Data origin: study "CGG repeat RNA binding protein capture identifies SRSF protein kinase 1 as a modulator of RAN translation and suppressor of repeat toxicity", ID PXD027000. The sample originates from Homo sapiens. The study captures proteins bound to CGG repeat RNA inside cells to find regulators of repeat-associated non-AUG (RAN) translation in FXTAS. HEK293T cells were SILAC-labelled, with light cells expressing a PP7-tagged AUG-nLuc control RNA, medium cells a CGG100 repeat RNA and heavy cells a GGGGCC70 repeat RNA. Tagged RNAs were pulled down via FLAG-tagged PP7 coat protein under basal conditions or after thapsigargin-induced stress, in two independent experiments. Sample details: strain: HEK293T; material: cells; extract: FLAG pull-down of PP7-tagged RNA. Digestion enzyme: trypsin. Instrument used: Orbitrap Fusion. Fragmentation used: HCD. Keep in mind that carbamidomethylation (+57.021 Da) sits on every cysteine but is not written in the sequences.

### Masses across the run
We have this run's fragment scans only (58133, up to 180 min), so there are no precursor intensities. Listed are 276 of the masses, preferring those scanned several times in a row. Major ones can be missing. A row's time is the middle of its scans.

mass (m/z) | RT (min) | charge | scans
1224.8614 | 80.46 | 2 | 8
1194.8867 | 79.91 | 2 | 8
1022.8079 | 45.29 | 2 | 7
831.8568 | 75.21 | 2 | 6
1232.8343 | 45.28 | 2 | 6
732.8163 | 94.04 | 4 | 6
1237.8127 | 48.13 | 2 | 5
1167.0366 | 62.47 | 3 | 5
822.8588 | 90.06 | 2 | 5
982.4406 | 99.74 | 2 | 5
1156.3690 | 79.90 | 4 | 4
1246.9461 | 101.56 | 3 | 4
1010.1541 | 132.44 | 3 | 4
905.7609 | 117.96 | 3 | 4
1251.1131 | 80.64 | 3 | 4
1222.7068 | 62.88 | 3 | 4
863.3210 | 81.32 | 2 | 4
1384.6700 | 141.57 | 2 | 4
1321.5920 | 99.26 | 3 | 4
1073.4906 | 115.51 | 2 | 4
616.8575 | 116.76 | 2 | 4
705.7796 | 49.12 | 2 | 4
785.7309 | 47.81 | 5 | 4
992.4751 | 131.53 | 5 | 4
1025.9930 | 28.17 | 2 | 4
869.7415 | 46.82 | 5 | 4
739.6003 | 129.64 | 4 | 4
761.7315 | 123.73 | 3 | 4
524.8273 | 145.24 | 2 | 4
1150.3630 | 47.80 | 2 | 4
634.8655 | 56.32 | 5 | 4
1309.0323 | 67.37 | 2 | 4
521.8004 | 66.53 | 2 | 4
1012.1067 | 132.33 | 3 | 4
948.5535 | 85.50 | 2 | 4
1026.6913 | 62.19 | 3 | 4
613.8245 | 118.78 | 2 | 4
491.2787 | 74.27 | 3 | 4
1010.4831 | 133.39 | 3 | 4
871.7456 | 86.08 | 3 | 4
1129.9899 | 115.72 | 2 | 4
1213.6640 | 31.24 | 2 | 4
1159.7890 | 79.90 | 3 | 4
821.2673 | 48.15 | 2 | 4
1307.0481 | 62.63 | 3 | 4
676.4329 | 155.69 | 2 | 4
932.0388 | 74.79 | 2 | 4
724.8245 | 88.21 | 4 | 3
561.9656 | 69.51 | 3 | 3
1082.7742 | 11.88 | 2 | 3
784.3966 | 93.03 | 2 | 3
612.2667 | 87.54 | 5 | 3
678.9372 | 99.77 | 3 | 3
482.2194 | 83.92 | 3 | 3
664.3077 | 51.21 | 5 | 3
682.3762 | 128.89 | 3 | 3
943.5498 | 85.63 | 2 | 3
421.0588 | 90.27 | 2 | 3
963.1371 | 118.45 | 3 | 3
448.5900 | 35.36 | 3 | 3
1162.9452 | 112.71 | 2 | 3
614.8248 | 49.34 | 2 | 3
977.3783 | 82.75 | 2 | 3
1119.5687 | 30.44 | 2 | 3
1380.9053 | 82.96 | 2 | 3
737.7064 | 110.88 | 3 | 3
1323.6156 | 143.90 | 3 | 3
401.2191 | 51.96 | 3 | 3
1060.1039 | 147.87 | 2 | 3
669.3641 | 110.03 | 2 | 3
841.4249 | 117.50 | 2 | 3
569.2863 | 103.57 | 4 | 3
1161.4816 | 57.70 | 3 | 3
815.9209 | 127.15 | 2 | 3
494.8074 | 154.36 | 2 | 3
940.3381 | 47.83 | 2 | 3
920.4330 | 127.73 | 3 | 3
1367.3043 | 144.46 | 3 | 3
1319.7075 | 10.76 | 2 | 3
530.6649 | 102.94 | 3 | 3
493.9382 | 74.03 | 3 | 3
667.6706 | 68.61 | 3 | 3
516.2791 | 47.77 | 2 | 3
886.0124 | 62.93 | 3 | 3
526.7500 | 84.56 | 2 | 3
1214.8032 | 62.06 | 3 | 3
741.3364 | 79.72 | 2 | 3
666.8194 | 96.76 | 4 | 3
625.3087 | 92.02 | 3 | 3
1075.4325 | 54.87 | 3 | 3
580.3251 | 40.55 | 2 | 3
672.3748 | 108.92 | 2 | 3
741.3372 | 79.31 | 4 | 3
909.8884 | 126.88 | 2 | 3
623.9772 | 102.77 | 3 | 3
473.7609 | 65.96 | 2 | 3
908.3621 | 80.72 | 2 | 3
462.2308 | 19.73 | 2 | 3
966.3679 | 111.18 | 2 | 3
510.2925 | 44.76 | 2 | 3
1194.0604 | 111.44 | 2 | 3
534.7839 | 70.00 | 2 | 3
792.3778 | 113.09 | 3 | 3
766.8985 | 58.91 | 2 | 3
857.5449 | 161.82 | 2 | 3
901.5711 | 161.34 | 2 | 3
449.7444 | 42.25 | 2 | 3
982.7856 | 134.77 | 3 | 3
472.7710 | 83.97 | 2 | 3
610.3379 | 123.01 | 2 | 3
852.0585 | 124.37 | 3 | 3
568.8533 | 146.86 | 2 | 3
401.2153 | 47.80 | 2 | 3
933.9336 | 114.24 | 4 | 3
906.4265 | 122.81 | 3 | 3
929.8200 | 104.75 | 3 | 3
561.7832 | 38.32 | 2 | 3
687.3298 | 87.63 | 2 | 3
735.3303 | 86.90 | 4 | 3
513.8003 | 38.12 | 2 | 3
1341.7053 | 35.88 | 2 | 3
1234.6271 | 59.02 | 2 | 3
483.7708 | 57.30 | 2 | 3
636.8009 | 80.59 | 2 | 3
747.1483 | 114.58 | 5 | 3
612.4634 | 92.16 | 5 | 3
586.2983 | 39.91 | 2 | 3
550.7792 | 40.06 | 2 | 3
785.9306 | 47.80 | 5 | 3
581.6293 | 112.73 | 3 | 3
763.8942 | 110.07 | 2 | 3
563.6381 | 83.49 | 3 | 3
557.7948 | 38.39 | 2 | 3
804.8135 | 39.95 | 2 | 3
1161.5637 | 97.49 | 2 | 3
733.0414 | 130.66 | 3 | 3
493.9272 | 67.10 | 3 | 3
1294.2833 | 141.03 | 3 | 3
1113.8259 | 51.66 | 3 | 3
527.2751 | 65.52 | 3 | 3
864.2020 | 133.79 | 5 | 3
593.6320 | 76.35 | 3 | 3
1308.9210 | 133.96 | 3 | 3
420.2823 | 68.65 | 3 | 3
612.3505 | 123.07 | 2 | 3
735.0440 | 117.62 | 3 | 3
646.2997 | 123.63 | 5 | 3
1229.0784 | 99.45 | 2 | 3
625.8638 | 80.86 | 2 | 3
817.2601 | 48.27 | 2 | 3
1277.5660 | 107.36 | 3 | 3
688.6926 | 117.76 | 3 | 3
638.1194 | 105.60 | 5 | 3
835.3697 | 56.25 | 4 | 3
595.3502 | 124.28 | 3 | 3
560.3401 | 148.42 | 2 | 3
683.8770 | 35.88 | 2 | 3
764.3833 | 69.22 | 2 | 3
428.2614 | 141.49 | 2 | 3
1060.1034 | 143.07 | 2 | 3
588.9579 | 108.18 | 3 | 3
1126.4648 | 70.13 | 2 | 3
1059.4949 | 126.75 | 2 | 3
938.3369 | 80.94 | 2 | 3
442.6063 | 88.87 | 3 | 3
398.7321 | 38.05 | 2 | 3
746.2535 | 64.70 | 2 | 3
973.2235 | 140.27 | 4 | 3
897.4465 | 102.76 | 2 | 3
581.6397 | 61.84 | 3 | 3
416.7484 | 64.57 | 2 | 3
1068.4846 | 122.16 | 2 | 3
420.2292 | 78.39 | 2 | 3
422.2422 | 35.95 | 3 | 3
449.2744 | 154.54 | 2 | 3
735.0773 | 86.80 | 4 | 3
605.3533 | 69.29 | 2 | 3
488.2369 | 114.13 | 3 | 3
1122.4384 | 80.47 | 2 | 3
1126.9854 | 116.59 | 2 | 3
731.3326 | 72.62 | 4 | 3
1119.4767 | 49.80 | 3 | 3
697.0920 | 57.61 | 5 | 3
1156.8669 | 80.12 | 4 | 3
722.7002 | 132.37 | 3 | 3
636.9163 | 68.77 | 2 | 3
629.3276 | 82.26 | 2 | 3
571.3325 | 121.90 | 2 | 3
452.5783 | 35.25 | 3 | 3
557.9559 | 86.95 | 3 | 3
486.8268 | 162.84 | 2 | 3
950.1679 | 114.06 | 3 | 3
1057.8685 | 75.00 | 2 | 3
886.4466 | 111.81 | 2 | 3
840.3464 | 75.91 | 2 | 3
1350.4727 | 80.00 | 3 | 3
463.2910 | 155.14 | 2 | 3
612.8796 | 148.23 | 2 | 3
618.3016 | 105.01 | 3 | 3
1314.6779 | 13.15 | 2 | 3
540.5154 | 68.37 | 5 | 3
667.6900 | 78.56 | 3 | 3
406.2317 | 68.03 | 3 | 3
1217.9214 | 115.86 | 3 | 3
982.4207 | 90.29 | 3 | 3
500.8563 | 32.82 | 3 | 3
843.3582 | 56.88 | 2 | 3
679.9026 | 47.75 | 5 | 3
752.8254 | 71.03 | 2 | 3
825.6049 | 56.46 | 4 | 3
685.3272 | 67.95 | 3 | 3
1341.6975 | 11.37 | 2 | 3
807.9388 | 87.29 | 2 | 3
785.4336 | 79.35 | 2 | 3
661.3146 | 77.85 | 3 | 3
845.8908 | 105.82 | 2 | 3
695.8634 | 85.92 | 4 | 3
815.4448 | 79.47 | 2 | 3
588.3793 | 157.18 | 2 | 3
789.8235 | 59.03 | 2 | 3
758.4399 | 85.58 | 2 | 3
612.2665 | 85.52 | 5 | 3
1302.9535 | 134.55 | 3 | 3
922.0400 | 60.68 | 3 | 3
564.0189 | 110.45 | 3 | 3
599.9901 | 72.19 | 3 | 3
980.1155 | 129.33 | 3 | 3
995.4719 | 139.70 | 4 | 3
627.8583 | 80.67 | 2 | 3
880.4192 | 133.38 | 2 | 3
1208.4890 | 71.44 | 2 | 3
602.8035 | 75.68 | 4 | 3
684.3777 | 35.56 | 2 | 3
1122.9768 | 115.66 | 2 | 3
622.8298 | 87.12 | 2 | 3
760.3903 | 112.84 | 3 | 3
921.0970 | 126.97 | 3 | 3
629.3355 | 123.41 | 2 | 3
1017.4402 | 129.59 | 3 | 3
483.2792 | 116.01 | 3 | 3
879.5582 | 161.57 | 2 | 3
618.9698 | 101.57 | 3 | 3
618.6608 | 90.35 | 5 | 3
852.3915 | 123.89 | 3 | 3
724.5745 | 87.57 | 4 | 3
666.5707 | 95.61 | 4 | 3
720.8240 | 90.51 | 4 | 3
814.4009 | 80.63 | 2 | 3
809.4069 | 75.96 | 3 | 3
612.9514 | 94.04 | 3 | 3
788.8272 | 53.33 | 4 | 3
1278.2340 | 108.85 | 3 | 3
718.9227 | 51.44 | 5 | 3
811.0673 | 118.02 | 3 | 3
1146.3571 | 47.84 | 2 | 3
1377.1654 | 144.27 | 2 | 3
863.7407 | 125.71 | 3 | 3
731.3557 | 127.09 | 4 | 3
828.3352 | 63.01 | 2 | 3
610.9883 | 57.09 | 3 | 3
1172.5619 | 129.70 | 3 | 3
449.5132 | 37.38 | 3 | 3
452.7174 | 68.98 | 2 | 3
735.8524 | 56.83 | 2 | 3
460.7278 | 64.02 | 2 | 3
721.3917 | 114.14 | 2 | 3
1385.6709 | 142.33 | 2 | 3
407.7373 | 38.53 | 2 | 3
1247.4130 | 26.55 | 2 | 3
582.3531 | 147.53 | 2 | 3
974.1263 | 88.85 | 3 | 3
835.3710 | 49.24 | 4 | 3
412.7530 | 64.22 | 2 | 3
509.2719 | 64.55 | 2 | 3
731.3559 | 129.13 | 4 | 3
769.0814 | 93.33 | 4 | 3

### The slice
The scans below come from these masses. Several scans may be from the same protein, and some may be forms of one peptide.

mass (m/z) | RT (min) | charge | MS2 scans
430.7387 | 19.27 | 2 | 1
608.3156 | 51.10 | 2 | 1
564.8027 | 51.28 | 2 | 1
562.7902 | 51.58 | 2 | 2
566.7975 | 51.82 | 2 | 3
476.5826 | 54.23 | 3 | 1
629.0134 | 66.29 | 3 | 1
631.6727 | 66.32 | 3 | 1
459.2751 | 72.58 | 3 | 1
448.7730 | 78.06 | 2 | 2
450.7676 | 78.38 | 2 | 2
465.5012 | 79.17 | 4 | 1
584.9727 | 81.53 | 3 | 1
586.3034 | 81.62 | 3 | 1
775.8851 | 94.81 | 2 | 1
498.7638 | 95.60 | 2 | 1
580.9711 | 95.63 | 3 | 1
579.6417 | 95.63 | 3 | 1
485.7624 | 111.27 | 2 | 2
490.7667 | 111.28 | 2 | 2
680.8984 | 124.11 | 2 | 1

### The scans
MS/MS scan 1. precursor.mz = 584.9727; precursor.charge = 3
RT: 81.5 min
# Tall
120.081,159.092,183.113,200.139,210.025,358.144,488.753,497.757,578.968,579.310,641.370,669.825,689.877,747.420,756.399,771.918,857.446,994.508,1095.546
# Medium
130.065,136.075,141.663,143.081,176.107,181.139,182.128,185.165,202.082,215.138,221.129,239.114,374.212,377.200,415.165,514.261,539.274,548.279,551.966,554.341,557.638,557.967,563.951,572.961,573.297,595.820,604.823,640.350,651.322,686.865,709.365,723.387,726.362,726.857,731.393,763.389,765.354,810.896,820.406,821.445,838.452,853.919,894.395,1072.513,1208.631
Annotation:
| m/z | ion |
|---|---|
| 136.075 | Imm-Y |
| 181.139 | y1 |
| 200.139 | a2 |
| 215.138 | int. IT |
| 239.114 | int. TH |
| 358.144 | b3-NH3 |
| 415.165 | b4-NH3 |
| 488.753 | y8-H2O 2+ |
| 497.757 | y8 2+ |
| 539.274 | y9-H2O 2+ |
| 548.279 | y9 2+ |
| 554.341 | y4 |
| 578.968 | prec-H2O 3+ |
| 595.820 | y10-H2O 2+ |
| 604.823 | y10 2+ |
| 640.350 | b6-H2O |
| 641.370 | y5 |
| 689.877 | y12 2+ |
| 731.393 | y13-CH4SO 2+ |
| 756.399 | y6 |
| 763.389 | y13 2+ |
| 857.446 | y7 |
| 994.508 | y8 |
| 1095.546 | y9 |
| 1208.631 | y10 |
Putative IDs:
- QVM[Oxidation]GLITHTDSPYIR[Label:13C(6)] (99%)

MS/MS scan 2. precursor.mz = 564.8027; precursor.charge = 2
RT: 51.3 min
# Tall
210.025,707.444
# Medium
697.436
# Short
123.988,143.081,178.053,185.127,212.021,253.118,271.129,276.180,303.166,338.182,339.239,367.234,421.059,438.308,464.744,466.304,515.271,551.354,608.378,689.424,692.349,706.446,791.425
Annotation:
| m/z | ion |
|---|---|
| 338.182 | b3 |
| 464.744 | y7 2+ |
| 515.271 | y8 2+ |
| 692.349 | y5 |
| 791.425 | y6 |
Putative IDs:
- VTHVEPWEK[Label:2H(4)] (75%)
- other (25%)

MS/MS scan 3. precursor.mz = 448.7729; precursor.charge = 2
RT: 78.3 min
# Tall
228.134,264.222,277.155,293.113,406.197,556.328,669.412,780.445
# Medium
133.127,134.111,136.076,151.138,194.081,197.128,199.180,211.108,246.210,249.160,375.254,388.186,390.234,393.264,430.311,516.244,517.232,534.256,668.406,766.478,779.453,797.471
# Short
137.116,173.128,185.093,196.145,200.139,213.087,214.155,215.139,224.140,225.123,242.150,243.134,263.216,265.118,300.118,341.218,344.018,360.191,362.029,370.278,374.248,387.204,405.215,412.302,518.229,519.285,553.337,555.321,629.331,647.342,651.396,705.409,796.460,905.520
Annotation:
| m/z | ion |
|---|---|
| 133.127 | y1-H2O |
| 134.111 | y1-NH3 |
| 136.076 | Imm-Y |
| 151.138 | y1 |
| 200.139 | a2 |
| 211.108 | b2-NH3 |
| 214.155 | int. QL-CO |
| 215.139 | int. EL-CO |
| 225.123 | int. EL-H2O |
| 228.134 | b2 |
| 242.150 | int. QL |
| 243.134 | int. EL |
| 246.210 | y2-H2O |
| 249.160 | int. LY-CO |
| 264.222 | y2 |
| 265.118 | int. YE-CO |
| 277.155 | int. LY |
| 293.113 | int. YE |
| 341.218 | b3 |
| 375.254 | y3-H2O |
| 388.186 | int. LYE-H2O |
| 390.234 | y6-H2O 2+ |
| 393.264 | y3 |
| 405.215 | int. QLY |
| 406.197 | int. LYE |
| 519.285 | int. LYEL |
| 534.256 | int. QLYE |
| 556.328 | y4 |
| 651.396 | y5-H2O |
| 669.412 | y5 |
| 779.453 | y6-H2O |
| 780.445 | y6-NH3 |
| 797.471 | y6 |
Putative IDs:
- VQLYELK[Label:2H(4)] (99%)

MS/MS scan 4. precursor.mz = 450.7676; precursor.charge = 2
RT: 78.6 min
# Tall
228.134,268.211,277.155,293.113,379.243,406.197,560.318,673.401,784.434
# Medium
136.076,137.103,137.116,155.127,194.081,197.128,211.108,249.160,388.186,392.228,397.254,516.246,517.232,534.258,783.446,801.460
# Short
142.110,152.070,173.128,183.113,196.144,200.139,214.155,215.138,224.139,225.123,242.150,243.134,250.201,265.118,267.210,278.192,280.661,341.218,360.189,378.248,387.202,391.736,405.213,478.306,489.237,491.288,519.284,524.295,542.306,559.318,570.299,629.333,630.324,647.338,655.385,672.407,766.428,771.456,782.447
Compared with scan 3, this peptide measures about 3.99 Da heavier. Recurring here: scan 3's b2 and b3. Shifted by that mass: that scan's y1 to 155.127, y2 to 268.211, y3 to 397.254, y4 to 560.318, y5 to 673.401.
Annotation:
| m/z | ion |
|---|---|
| 136.076 | Imm-Y |
| 137.116 | y1-H2O |
| 155.127 | y1 |
| 200.139 | a2 |
| 211.108 | b2-NH3 |
| 214.155 | int. QL-CO |
| 215.138 | int. EL-CO |
| 225.123 | int. EL-H2O |
| 228.134 | b2 |
| 242.150 | int. QL |
| 243.134 | int. EL |
| 249.160 | int. LY-CO |
| 250.201 | y2-H2O |
| 265.118 | int. YE-CO |
| 268.211 | y2 |
| 277.155 | int. LY |
| 280.661 | y4 2+ |
| 293.113 | int. YE |
| 341.218 | b3 |
| 379.243 | y3-H2O |
| 388.186 | int. LYE-H2O |
| 392.228 | y6-H2O 2+ |
| 397.254 | y3 |
| 405.213 | int. QLY |
| 406.197 | int. LYE |
| 519.284 | int. LYEL |
| 534.258 | int. QLYE |
| 542.306 | y4-H2O |
| 560.318 | y4 |
| 655.385 | y5-H2O |
| 673.401 | y5 |
| 783.446 | y6-H2O |
| 784.434 | y6-NH3 |
| 801.460 | y6 |
Putative IDs:
- VQLYELK[Label:13C(6)15N(2)] (99%)

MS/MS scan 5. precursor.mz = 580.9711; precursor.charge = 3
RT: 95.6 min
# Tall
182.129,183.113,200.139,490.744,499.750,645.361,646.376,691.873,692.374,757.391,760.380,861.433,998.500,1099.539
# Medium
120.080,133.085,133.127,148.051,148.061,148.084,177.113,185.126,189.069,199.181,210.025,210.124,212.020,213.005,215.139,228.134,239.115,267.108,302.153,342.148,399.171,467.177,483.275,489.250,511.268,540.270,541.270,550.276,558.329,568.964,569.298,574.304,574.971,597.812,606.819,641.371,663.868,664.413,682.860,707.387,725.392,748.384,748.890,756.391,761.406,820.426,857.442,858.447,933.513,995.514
Annotation:
| m/z | ion |
|---|---|
| 185.126 | y1 |
| 189.069 | int. MG |
| 200.139 | a2 |
| 210.124 | b2-H2O |
| 215.139 | int. IT |
| 228.134 | b2 |
| 239.115 | int. TH |
| 302.153 | int. MGL |
| 342.148 | b3-NH3 |
| 399.171 | b4-NH3 |
| 490.744 | y8-H2O 2+ |
| 499.750 | y8 2+ |
| 511.268 | b5-H2O |
| 540.270 | b10-NH3 2+ |
| 541.270 | y9-H2O 2+ |
| 550.276 | y9 2+ |
| 558.329 | y4 |
| 574.971 | prec-H2O 3+ |
| 597.812 | y10-H2O 2+ |
| 606.819 | y10 2+ |
| 645.361 | y5 |
| 682.860 | y12-H2O 2+ |
| 691.873 | y12 2+ |
| 692.374 | y12 2+ iso1 |
| 725.392 | b7-H2O |
| 748.384 | y13-H2O 2+ |
| 748.890 | y13-NH3 2+ |
| 757.391 | y13 2+ |
| 760.380 | y6 |
| 861.433 | y7 |
| 998.500 | y8 |
| 1099.539 | y9 |
Putative IDs:
- QVMGLITHTDSPYIR[Label:13C(6)15N(4)] (99%)

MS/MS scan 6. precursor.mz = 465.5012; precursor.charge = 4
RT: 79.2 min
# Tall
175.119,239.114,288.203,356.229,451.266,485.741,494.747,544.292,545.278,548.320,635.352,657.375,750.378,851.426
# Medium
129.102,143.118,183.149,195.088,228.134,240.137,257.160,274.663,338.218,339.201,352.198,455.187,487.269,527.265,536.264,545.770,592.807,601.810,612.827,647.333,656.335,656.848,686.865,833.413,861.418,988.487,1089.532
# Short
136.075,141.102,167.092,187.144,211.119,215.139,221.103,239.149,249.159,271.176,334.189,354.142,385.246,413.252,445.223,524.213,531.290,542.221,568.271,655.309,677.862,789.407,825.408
Annotation:
| m/z | ion |
|---|---|
| 136.075 | Imm-Y |
| 175.119 | y1 |
| 187.144 | int. IT-CO |
| 211.119 | int. TH-CO |
| 215.139 | int. IT |
| 221.103 | int. TH-H2O |
| 228.134 | int. QV |
| 239.114 | int. TH |
| 239.149 | b2-H2O |
| 240.137 | b2-NH3 |
| 257.160 | b2 |
| 271.176 | y2-NH3 |
| 274.663 | y4 2+ |
| 288.203 | y2 |
| 334.189 | int. ITH-H2O |
| 338.218 | b3-H2O |
| 339.201 | b3-NH3 |
| 352.198 | int. ITH |
| 354.142 | int. HTD |
| 356.229 | b3 |
| 385.246 | int. GLIT |
| 451.266 | y3 |
| 455.187 | int. THTD |
| 485.741 | y8-H2O 2+ |
| 487.269 | b4 |
| 494.747 | y8 2+ |
| 527.265 | b5-NH3 |
| 531.290 | y4-NH3 |
| 536.264 | y9-H2O 2+ |
| 544.292 | b5 |
| 548.320 | y4 |
| 592.807 | y10-H2O 2+ |
| 601.810 | y10 2+ |
| 612.827 | b11 2+ |
| 635.352 | y5 |
| 647.333 | b12-H2O 2+ |
| 656.335 | b12 2+ |
| 657.375 | b6 |
| 677.862 | y12-H2O 2+ |
| 686.865 | y12 2+ |
| 750.378 | y6 |
| 833.413 | y7-H2O |
| 851.426 | y7 |
| 988.487 | y8 |
| 1089.532 | y9 |
Putative IDs:
- KQVMGLITHTDSPYIR (99%)

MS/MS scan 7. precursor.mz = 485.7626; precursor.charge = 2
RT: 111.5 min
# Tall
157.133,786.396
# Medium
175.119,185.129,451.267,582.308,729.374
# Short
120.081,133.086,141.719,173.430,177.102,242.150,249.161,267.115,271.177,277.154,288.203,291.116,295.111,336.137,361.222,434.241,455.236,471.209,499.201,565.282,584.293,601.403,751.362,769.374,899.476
Annotation:
| m/z | ion |
|---|---|
| 120.081 | Imm-F |
| 157.133 | a2 |
| 175.119 | y1 |
| 185.129 | b2 |
| 242.150 | b3 |
| 249.161 | int. YI-CO |
| 267.115 | int. MY-CO |
| 271.177 | y2-NH3 |
| 277.154 | int. YI |
| 288.203 | y2 |
| 295.111 | int. MY |
| 336.137 | int. GFM |
| 434.241 | y3-NH3 |
| 451.267 | y3 |
| 499.201 | int. GFMY |
| 565.282 | y4-NH3 |
| 582.308 | y4 |
| 729.374 | y5 |
| 769.374 | y6-NH3 |
| 786.396 | y6 |
| 899.476 | y7 |
Putative IDs:
- ALGFMYIR (99%)

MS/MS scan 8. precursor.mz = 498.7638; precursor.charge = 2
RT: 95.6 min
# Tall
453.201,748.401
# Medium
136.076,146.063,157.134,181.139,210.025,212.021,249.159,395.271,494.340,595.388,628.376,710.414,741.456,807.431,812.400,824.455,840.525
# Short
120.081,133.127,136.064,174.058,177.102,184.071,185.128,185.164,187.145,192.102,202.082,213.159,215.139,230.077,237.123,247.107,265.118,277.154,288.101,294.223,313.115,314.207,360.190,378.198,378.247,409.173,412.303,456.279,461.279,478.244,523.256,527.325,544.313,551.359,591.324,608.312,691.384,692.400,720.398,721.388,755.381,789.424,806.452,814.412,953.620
Compared with scan 7, the neutral mass is about 26.00 Da heavier. Shared peaks include that scan's b2. Moved by the same mass: scan 7's y4 to 608.312, y5 to 755.381.
Annotation:
| m/z | ion |
|---|---|
| 120.081 | Imm-F |
| 136.076 | Imm-Y |
| 157.134 | a2 |
| 185.128 | b2 |
| 378.198 | y5 2+ |
| 461.279 | y3 |
| 544.313 | y4-CH4SO |
| 608.312 | y4 |
| 691.384 | y5-CH4SO |
| 748.401 | y6-CH4SO |
| 755.381 | y5 |
| 812.400 | b7 |
Putative IDs:
- ALGFM[Oxidation]YIR[Label:13C(6)15N(4)] (75%)
- other (25%)

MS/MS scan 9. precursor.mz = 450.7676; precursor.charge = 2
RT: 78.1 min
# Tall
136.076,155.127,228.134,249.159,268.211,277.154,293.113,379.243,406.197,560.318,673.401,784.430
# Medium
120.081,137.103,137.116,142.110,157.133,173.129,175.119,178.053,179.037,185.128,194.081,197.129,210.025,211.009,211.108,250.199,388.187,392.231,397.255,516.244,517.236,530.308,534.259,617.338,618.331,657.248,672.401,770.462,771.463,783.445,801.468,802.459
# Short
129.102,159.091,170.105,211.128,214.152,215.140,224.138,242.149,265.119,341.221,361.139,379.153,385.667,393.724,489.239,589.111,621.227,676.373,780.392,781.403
The same precursor as scan 4. Shared peaks include that scan's b2, b3, y1, y2, y3, y4, y5 and y6.
Annotation:
| m/z | ion |
|---|---|
| 136.076 | Imm-Y |
| 137.116 | y1-H2O |
| 155.127 | y1 |
| 211.108 | b2-NH3 |
| 228.134 | b2 |
| 242.149 | int. QL |
| 249.159 | int. LY-CO |
| 250.199 | y2-H2O |
| 265.119 | int. YE-CO |
| 268.211 | y2 |
| 277.154 | int. LY |
| 293.113 | int. YE |
| 341.221 | b3 |
| 379.243 | y3-H2O |
| 388.187 | int. LYE-H2O |
| 392.231 | y6-H2O 2+ |
| 397.255 | y3 |
| 406.197 | int. LYE |
| 534.259 | int. QLYE |
| 560.318 | y4 |
| 673.401 | y5 |
| 783.445 | y6-H2O |
| 784.430 | y6-NH3 |
| 801.468 | y6 |
Putative IDs:
- VQLYELK[Label:13C(6)15N(2)] (99%)

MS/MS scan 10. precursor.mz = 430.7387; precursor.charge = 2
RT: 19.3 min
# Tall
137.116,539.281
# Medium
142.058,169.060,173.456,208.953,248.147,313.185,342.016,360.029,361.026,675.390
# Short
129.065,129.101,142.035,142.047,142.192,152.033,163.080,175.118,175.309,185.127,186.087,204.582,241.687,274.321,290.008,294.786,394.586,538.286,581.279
Annotation:
| m/z | ion |
|---|---|
| 169.060 | b2-NH3 |
| 185.127 | y1 |
| 186.087 | b2 |
| 313.185 | y2 |
| 539.281 | y4 |
| 675.390 | y5 |
Putative IDs:
- GQK[Label:13C(6)15N(2)]PEQR[Label:13C(6)15N(4)] (98%)

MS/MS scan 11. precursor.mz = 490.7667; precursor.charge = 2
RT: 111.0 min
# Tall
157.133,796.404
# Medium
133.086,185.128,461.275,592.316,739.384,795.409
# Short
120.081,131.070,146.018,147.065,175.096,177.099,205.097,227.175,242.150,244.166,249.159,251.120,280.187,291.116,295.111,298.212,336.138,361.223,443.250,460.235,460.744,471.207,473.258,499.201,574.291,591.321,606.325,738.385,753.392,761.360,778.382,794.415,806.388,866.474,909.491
Against scan 7, the neutral mass is about 10.01 Da heavier. The peaks in common include scan 7's b2 and b3. Shifted by that mass: that scan's y2 to 298.212, y3 to 461.275, y4 to 592.316, y5 to 739.384, y7 to 909.491.
Annotation:
| m/z | ion |
|---|---|
| 120.081 | Imm-F |
| 157.133 | a2 |
| 185.128 | b2 |
| 205.097 | int. GF |
| 242.150 | b3 |
| 295.111 | int. MY |
| 298.212 | y2 |
| 336.138 | int. GFM |
| 461.275 | y3 |
| 499.201 | int. GFMY |
| 592.316 | y4 |
| 739.384 | y5 |
| 796.404 | b7 |
| 909.491 | y7 |
Putative IDs:
- ALGFMYIR[Label:13C(6)15N(4)] (99%)

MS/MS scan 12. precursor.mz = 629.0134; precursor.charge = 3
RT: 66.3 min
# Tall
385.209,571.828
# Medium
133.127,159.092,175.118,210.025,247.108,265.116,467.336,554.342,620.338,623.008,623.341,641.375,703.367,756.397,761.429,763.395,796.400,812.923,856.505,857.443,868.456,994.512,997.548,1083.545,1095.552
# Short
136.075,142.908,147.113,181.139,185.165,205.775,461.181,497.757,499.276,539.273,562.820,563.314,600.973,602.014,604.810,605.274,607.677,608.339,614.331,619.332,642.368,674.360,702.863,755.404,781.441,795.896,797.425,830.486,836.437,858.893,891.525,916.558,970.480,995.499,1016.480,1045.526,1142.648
Compared with scan 1, the neutral mass is about 132.12 Da heavier. Recurring here: scan 1's y4, y5, y6, y7, y8, y8 2+, y9 and y13 2+.
Annotation:
| m/z | ion |
|---|---|
| 136.075 | Imm-Y |
| 181.139 | y1 |
| 497.757 | y8 2+ |
| 539.273 | y9-H2O 2+ |
| 554.342 | y4 |
| 607.677 | prec-CH4SO 3+ |
| 614.331 | b11-NH3 2+ |
| 623.008 | prec-H2O 3+ |
| 623.341 | prec-NH3 3+ |
| 641.375 | y5 |
| 756.397 | y6 |
| 763.395 | y13 2+ |
| 796.400 | b14 2+ |
| 812.923 | y14 2+ |
| 857.443 | y7 |
| 868.456 | y15-NH3 2+ |
| 891.525 | b8 |
| 994.512 | y8 |
| 1095.552 | y9 |
Putative IDs:
- K[Label:2H(4)]QVM[Oxidation]GLITHTDSPYIR[Label:13C(6)] (99%)

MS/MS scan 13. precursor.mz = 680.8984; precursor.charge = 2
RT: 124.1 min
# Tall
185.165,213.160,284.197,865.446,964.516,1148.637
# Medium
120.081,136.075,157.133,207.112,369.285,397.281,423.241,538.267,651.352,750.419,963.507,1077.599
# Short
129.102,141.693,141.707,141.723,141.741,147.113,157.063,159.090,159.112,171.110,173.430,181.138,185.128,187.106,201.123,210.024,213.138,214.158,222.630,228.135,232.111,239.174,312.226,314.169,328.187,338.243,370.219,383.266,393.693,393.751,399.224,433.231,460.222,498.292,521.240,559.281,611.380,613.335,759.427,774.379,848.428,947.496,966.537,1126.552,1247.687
Annotation:
| m/z | ion |
|---|---|
| 157.133 | int. AI-CO |
| 181.138 | y1 |
| 185.128 | int. AI |
| 185.165 | a2 |
| 213.160 | b2 |
| 284.197 | b3 |
| 314.169 | int. VDV |
| 328.187 | int. IVD |
| 369.285 | a4 |
| 383.266 | int. VAIV |
| 397.281 | b4 |
| 399.224 | int. AIVD |
| 423.241 | y3 |
| 433.231 | y7 2+ |
| 521.240 | y4-NH3 |
| 538.267 | y4 |
| 611.380 | b6 |
| 651.352 | y5 |
| 750.419 | y6 |
| 848.428 | y7-NH3 |
| 865.446 | y7 |
| 947.496 | y8-NH3 |
| 964.516 | y8 |
| 1077.599 | y9 |
| 1148.637 | y10 |
Putative IDs:
- LVAIVDVIDQNR[Label:13C(6)] (99%)

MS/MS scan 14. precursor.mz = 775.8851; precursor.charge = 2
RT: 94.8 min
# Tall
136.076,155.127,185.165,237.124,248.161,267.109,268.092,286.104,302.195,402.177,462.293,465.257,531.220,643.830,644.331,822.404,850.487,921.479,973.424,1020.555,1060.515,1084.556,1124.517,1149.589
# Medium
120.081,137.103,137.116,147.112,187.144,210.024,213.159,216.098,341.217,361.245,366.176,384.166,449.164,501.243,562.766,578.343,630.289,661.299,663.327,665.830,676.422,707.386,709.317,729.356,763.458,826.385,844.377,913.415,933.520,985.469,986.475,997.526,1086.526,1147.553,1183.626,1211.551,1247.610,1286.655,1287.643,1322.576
Annotation:
| m/z | ion |
|---|---|
| 120.081 | Imm-F |
| 136.076 | Imm-Y |
| 137.116 | y1-H2O |
| 155.127 | y1 |
| 237.124 | a2 |
| 267.109 | int. HE |
| 302.195 | y2 |
| 366.176 | int. HEV |
| 384.166 | b3-H2O |
| 402.177 | b3 |
| 465.257 | y3 |
| 531.220 | b4 |
| 578.343 | y4 |
| 630.289 | b5 |
| 643.830 | y10 2+ |
| 644.331 | y10 2+ iso1 |
| 707.386 | y5 |
| 729.356 | b6 |
| 822.404 | y6 |
| 844.377 | b7 |
| 921.479 | y7 |
| 973.424 | b8 |
| 1020.555 | y8 |
| 1149.589 | y9 |
| 1286.655 | y10 |
Putative IDs:
- TYHEVVDEIYFK[Label:13C(6)15N(2)] (99%)

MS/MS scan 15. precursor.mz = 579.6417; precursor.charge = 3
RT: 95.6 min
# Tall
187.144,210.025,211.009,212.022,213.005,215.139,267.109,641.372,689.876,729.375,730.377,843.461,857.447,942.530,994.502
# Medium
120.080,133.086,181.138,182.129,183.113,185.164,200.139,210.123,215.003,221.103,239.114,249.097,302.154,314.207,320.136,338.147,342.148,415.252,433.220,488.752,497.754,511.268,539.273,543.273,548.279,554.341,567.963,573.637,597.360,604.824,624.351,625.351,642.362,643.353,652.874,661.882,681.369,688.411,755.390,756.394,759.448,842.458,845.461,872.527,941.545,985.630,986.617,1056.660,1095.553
Against scan 1, the neutral mass is about 15.99 Da lighter. Shared peaks include scan 1's y6, y7, y8, y8 2+, y9, y9 2+, y10 2+ and y12 2+. Shifted by that mass, divided by the ion's charge: that scan's y13 2+ to 755.390.
Annotation:
| m/z | ion |
|---|---|
| 181.138 | y1 |
| 200.139 | a2 |
| 210.123 | b2-H2O |
| 302.154 | int. MGL |
| 342.148 | b3-NH3 |
| 488.752 | y8-H2O 2+ |
| 497.754 | y8 2+ |
| 511.268 | b5-H2O |
| 539.273 | y9-H2O 2+ |
| 548.279 | y9 2+ |
| 554.341 | y4 |
| 573.637 | prec-H2O 3+ |
| 604.824 | y10 2+ |
| 624.351 | b6-H2O |
| 641.372 | y5 |
| 642.362 | b6 |
| 681.369 | y12-NH3 2+ |
| 689.876 | y12 2+ |
| 755.390 | y13 2+ |
| 756.394 | y6 |
| 857.447 | y7 |
| 994.502 | y8 |
| 1095.553 | y9 |
Putative IDs:
- QVMGLITHTDSPYIR[Label:13C(6)] (99%)

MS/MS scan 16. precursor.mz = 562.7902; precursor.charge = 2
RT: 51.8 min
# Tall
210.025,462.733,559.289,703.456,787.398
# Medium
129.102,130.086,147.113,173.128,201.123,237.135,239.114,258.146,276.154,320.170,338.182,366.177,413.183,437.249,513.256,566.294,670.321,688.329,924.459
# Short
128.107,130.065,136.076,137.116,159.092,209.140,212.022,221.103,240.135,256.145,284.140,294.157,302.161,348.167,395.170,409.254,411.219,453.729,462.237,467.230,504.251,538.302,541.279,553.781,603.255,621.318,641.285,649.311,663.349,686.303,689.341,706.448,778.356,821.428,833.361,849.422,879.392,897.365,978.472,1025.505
Annotation:
| m/z | ion |
|---|---|
| 129.102 | y1-H2O |
| 130.086 | y1-NH3 |
| 147.113 | y1 |
| 159.092 | Imm-W |
| 173.128 | a2 |
| 201.123 | b2 |
| 209.140 | int. HV-CO |
| 221.103 | int. TH-H2O |
| 237.135 | int. HV |
| 239.114 | int. TH |
| 256.145 | int. PW-CO |
| 258.146 | y2-H2O |
| 276.154 | y2 |
| 284.140 | int. PW |
| 320.170 | b3-H2O |
| 338.182 | b3 |
| 348.167 | int. HVE-H2O |
| 366.177 | int. HVE |
| 395.170 | int. EPW-H2O |
| 409.254 | a4 |
| 413.183 | int. EPW |
| 437.249 | b4 |
| 453.729 | y7-H2O 2+ |
| 462.237 | y3 |
| 462.733 | y7 2+ |
| 504.251 | y8-H2O 2+ |
| 513.256 | y8 2+ |
| 538.302 | a5 |
| 541.279 | y4-H2O |
| 553.781 | prec-H2O 2+ |
| 559.289 | y4 |
| 566.294 | b5 |
| 663.349 | b6 |
| 670.321 | y5-H2O |
| 688.329 | y5 |
| 787.398 | y6 |
| 821.428 | a7 |
| 849.422 | b7 |
| 924.459 | y7 |
| 978.472 | b8 |
| 1025.505 | y8 |
Putative IDs:
- VTHVEPWEK (99%)

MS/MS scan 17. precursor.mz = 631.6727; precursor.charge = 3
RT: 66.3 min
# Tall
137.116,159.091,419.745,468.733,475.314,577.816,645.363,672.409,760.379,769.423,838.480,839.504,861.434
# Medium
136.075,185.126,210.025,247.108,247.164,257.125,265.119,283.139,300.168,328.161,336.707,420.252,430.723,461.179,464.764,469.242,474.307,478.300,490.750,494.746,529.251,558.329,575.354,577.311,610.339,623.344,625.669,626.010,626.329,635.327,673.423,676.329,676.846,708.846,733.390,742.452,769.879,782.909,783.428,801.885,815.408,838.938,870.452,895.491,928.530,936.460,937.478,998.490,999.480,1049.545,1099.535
Against scan 5, the neutral mass is about 152.10 Da heavier. The peaks in common include scan 5's y1, y4, y5, y6, y7, y8 and y9.
Annotation:
| m/z | ion |
|---|---|
| 136.075 | Imm-Y |
| 185.126 | y1 |
| 247.164 | b2-H2O |
| 490.750 | y8-H2O 2+ |
| 558.329 | y4 |
| 610.339 | prec-CH4SO 3+ |
| 625.669 | prec-H2O 3+ |
| 645.363 | y5 |
| 760.379 | y6 |
| 861.434 | y7 |
| 998.490 | y8 |
| 1099.535 | y9 |
Putative IDs:
- K[Label:13C(6)15N(2)]QVM[Oxidation]GLITHTDSPYIR[Label:13C(6)15N(4)] (90%)

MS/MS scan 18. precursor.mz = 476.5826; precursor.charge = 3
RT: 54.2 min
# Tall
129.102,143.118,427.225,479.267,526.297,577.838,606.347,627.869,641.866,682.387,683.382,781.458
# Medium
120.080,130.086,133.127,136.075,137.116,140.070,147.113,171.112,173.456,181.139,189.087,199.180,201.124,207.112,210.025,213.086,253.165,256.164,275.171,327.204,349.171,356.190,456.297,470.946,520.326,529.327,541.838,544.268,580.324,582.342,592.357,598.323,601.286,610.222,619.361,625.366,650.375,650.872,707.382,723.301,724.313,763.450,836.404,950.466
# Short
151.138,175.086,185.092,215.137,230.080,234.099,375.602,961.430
Annotation:
| m/z | ion |
|---|---|
| 181.139 | y1 |
| 199.180 | a2 |
| 479.267 | y4 |
| 544.268 | y9 2+ |
| 592.357 | y5 |
| 601.286 | y11 2+ |
| 707.382 | y6 |
| 836.404 | b8 |
| 950.466 | y8 |
Putative IDs:
- LLGGHNEDLPSNR[Label:13C(6)] (90%)

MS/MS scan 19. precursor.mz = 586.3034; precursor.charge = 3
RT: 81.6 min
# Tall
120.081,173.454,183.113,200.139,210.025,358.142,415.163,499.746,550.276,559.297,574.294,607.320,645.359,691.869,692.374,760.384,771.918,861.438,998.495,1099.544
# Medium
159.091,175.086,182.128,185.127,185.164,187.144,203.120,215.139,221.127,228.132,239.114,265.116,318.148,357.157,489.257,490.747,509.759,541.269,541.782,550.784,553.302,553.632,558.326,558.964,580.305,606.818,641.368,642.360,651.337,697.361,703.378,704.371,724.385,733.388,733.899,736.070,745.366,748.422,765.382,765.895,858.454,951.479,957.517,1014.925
Against scan 5, the neutral mass is about 16.00 Da heavier. Recurring here: that scan's y6, y7, y8, y8 2+, y9, y9 2+, y10 2+ and y12 2+. Shifted by that mass, divided by the ion's charge: scan 5's y13 2+ to 765.382.
Annotation:
| m/z | ion |
|---|---|
| 185.127 | y1 |
| 187.144 | int. IT-CO |
| 200.139 | a2 |
| 215.139 | int. IT |
| 228.132 | b2 |
| 239.114 | int. TH |
| 318.148 | int. M[Oxidation]GL |
| 357.157 | b3-H2O |
| 358.142 | b3-NH3 |
| 415.163 | b4-NH3 |
| 490.747 | b9-NH3 2+ |
| 499.746 | y8 2+ |
| 541.269 | y9-H2O 2+ |
| 550.276 | y9 2+ |
| 558.326 | y4 |
| 580.305 | prec-H2O 3+ |
| 606.818 | y10 2+ |
| 607.320 | y10 2+ iso1 |
| 645.359 | y5 |
| 691.869 | y12 2+ |
| 692.374 | y12 2+ iso1 |
| 733.388 | y13-CH4SO 2+ |
| 760.384 | y6 |
| 765.382 | y13 2+ |
| 861.438 | y7 |
| 998.495 | y8 |
| 1099.544 | y9 |
Putative IDs:
- QVM[Oxidation]GLITHTDSPYIR[Label:13C(6)15N(4)] (99%)

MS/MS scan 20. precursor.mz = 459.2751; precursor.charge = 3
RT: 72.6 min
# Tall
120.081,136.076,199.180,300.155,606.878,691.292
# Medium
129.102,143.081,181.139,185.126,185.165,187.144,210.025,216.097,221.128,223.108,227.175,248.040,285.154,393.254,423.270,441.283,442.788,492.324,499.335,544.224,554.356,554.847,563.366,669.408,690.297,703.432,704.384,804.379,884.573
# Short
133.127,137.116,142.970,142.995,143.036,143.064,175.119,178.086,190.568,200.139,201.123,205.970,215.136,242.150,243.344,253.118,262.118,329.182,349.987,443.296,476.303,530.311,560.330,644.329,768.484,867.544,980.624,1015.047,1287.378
Annotation:
| m/z | ion |
|---|---|
| 136.076 | Imm-Y |
| 181.139 | y1 |
| 223.108 | a2 |
| 329.182 | int. SQL |
| 393.254 | y6 2+ |
| 442.788 | y7 2+ |
| 499.335 | y8 2+ |
| 554.356 | y9-H2O 2+ |
| 554.847 | y9-NH3 2+ |
| 563.366 | y9 2+ |
| 606.878 | y10 2+ |
| 669.408 | y5-NH3 |
| 768.484 | y6-NH3 |
| 867.544 | y7-NH3 |
| 884.573 | y7 |
| 980.624 | y8-NH3 |
Putative IDs:
- YSQLVVETIR[Label:13C(6)]R[Label:13C(6)] (99%)

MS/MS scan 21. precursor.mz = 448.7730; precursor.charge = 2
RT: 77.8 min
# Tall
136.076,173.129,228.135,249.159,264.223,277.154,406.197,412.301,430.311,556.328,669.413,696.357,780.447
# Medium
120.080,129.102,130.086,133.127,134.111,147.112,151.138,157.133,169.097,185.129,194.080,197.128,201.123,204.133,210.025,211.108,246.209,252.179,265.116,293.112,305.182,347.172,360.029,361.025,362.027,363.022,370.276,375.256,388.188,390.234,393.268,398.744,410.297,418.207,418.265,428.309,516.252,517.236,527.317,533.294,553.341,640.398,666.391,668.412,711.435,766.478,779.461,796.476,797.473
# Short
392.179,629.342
Same precursor as scan 3. Recurring here: that scan's b2, y1, y2, y3, y4, y5 and y6.
Annotation:
| m/z | ion |
|---|---|
| 133.127 | y1-H2O |
| 134.111 | y1-NH3 |
| 136.076 | Imm-Y |
| 151.138 | y1 |
| 211.108 | b2-NH3 |
| 228.135 | b2 |
| 264.223 | y2 |
| 375.256 | y3-H2O |
| 388.188 | int. LYE-H2O |
| 390.234 | y6-H2O 2+ |
| 393.268 | y3 |
| 406.197 | int. LYE |
| 556.328 | y4 |
| 669.413 | y5 |
| 779.461 | y6-H2O |
| 780.447 | y6-NH3 |
| 797.473 | y6 |
Putative IDs:
- VQLYELK[Label:2H(4)] (99%)

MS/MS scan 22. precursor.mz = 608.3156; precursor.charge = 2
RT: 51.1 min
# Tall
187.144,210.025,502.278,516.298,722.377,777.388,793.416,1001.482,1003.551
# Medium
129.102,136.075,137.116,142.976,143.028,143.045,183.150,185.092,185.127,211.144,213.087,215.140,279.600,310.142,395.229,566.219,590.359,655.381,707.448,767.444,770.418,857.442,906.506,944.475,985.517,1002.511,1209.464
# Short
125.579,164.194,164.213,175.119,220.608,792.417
Annotation:
| m/z | ion |
|---|---|
| 185.127 | y1 |
| 187.144 | a2 |
| 215.140 | b2 |
| 655.381 | y5 |
| 770.418 | y6 |
| 857.442 | y7 |
| 944.475 | y8 |
| 1001.482 | y9 |
Putative IDs:
- TLGSSDTQQLR[Label:13C(6)15N(4)] (99%)

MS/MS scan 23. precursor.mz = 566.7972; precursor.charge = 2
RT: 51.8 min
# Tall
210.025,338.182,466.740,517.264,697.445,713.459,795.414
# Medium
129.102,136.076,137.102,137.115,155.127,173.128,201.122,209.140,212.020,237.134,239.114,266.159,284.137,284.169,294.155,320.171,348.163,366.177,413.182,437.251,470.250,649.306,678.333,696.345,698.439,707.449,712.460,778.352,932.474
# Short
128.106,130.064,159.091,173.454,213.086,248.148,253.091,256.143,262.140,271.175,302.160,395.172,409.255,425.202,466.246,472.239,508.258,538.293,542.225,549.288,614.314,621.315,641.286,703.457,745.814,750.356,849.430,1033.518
Against scan 16, the neutral mass is about 8.01 Da heavier. The peaks in common include scan 16's b2, b3, b4 and b7. Moved by the same mass: that scan's y1 to 155.127, y2 to 284.169, y3 to 470.250, y5 to 696.345, y6 to 795.414.
Annotation:
| m/z | ion |
|---|---|
| 137.115 | y1-H2O |
| 155.127 | y1 |
| 159.091 | Imm-W |
| 173.128 | a2 |
| 201.122 | b2 |
| 209.140 | int. HV-CO |
| 237.134 | int. HV |
| 239.114 | int. TH |
| 266.159 | y2-H2O |
| 284.169 | y2 |
| 320.171 | b3-H2O |
| 338.182 | b3 |
| 366.177 | int. HVE |
| 395.172 | int. EPW-H2O |
| 409.255 | a4 |
| 413.182 | int. EPW |
| 437.251 | b4 |
| 466.740 | y7 2+ |
| 470.250 | y3 |
| 508.258 | y8-H2O 2+ |
| 517.264 | y8 2+ |
| 542.225 | int. EPWE |
| 549.288 | y4-H2O |
| 678.333 | y5-H2O |
| 696.345 | y5 |
| 795.414 | y6 |
| 849.430 | b7 |
| 932.474 | y7 |
| 1033.518 | y8 |
Putative IDs:
- VTHVEPWEK[Label:13C(6)15N(2)] (99%)

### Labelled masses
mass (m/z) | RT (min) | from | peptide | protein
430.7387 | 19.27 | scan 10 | GQK[Label:13C(6)15N(2)]PEQR[Label:13C(6)15N(4)] | H1-10
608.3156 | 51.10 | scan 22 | TLGSSDTQQLR[Label:13C(6)15N(4)] | BUD13
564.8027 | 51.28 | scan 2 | VTHVEPWEK[Label:2H(4)] (uncertain) | PRPF38B, if the peptide is right
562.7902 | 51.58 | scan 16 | VTHVEPWEK | PRPF38B
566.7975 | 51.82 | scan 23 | VTHVEPWEK[Label:13C(6)15N(2)] | PRPF38B
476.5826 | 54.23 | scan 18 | LLGGHNEDLPSNR[Label:13C(6)] | BUD13
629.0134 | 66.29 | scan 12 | K[Label:2H(4)]QVM[Oxidation]GLITHTDSPYIR[Label:13C(6)] | PRPF38B
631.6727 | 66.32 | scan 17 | K[Label:13C(6)15N(2)]QVM[Oxidation]GLITHTDSPYIR[Label:13C(6)15N(4)] | PRPF38B
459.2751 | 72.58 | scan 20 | YSQLVVETIR[Label:13C(6)]R[Label:13C(6)] | H1-10
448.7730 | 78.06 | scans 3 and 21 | VQLYELK[Label:2H(4)] | PRPF38B
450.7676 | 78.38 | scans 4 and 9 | VQLYELK[Label:13C(6)15N(2)] | PRPF38B
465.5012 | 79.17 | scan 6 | KQVMGLITHTDSPYIR | PRPF38B
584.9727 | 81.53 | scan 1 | QVM[Oxidation]GLITHTDSPYIR[Label:13C(6)] | PRPF38B
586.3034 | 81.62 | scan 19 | QVM[Oxidation]GLITHTDSPYIR[Label:13C(6)15N(4)] | PRPF38B
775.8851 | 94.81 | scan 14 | TYHEVVDEIYFK[Label:13C(6)15N(2)] | PRPF38B
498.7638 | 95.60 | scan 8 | ALGFM[Oxidation]YIR[Label:13C(6)15N(4)] (uncertain) | PRPF38B, if the peptide is right
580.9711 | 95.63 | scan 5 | QVMGLITHTDSPYIR[Label:13C(6)15N(4)] | PRPF38B
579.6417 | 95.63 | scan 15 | QVMGLITHTDSPYIR[Label:13C(6)] | PRPF38B
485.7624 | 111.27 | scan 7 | ALGFMYIR | PRPF38B
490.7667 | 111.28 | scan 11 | ALGFMYIR[Label:13C(6)15N(4)] | PRPF38B
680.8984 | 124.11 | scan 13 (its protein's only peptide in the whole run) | LVAIVDVIDQNR[Label:13C(6)] | RPL14 (rests on one peptide)

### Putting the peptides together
- Scans 1, 3, 4, 5, 6, 7, 9, 11, 12, 14, 15, 16, 17, 19, 21 and 23: 6 peptides of Pre-mRNA-splicing factor 38B (PRPF38B, Q5VTL8). These scans cover residues 74-101 and 143-166 of its 546 residues. Scans 2 and 8 may belong here too.
- Scans 10 and 20: 2 peptides of Histone H1.10 (H1-10, Q92522). These scans cover residues 48-58 and 164-170 of its 213 residues.
- Scans 18 and 22: 2 peptides of BUD13 homolog (BUD13, Q9BRD0). These scans cover residues 105-117 and 255-265 of its 619 residues.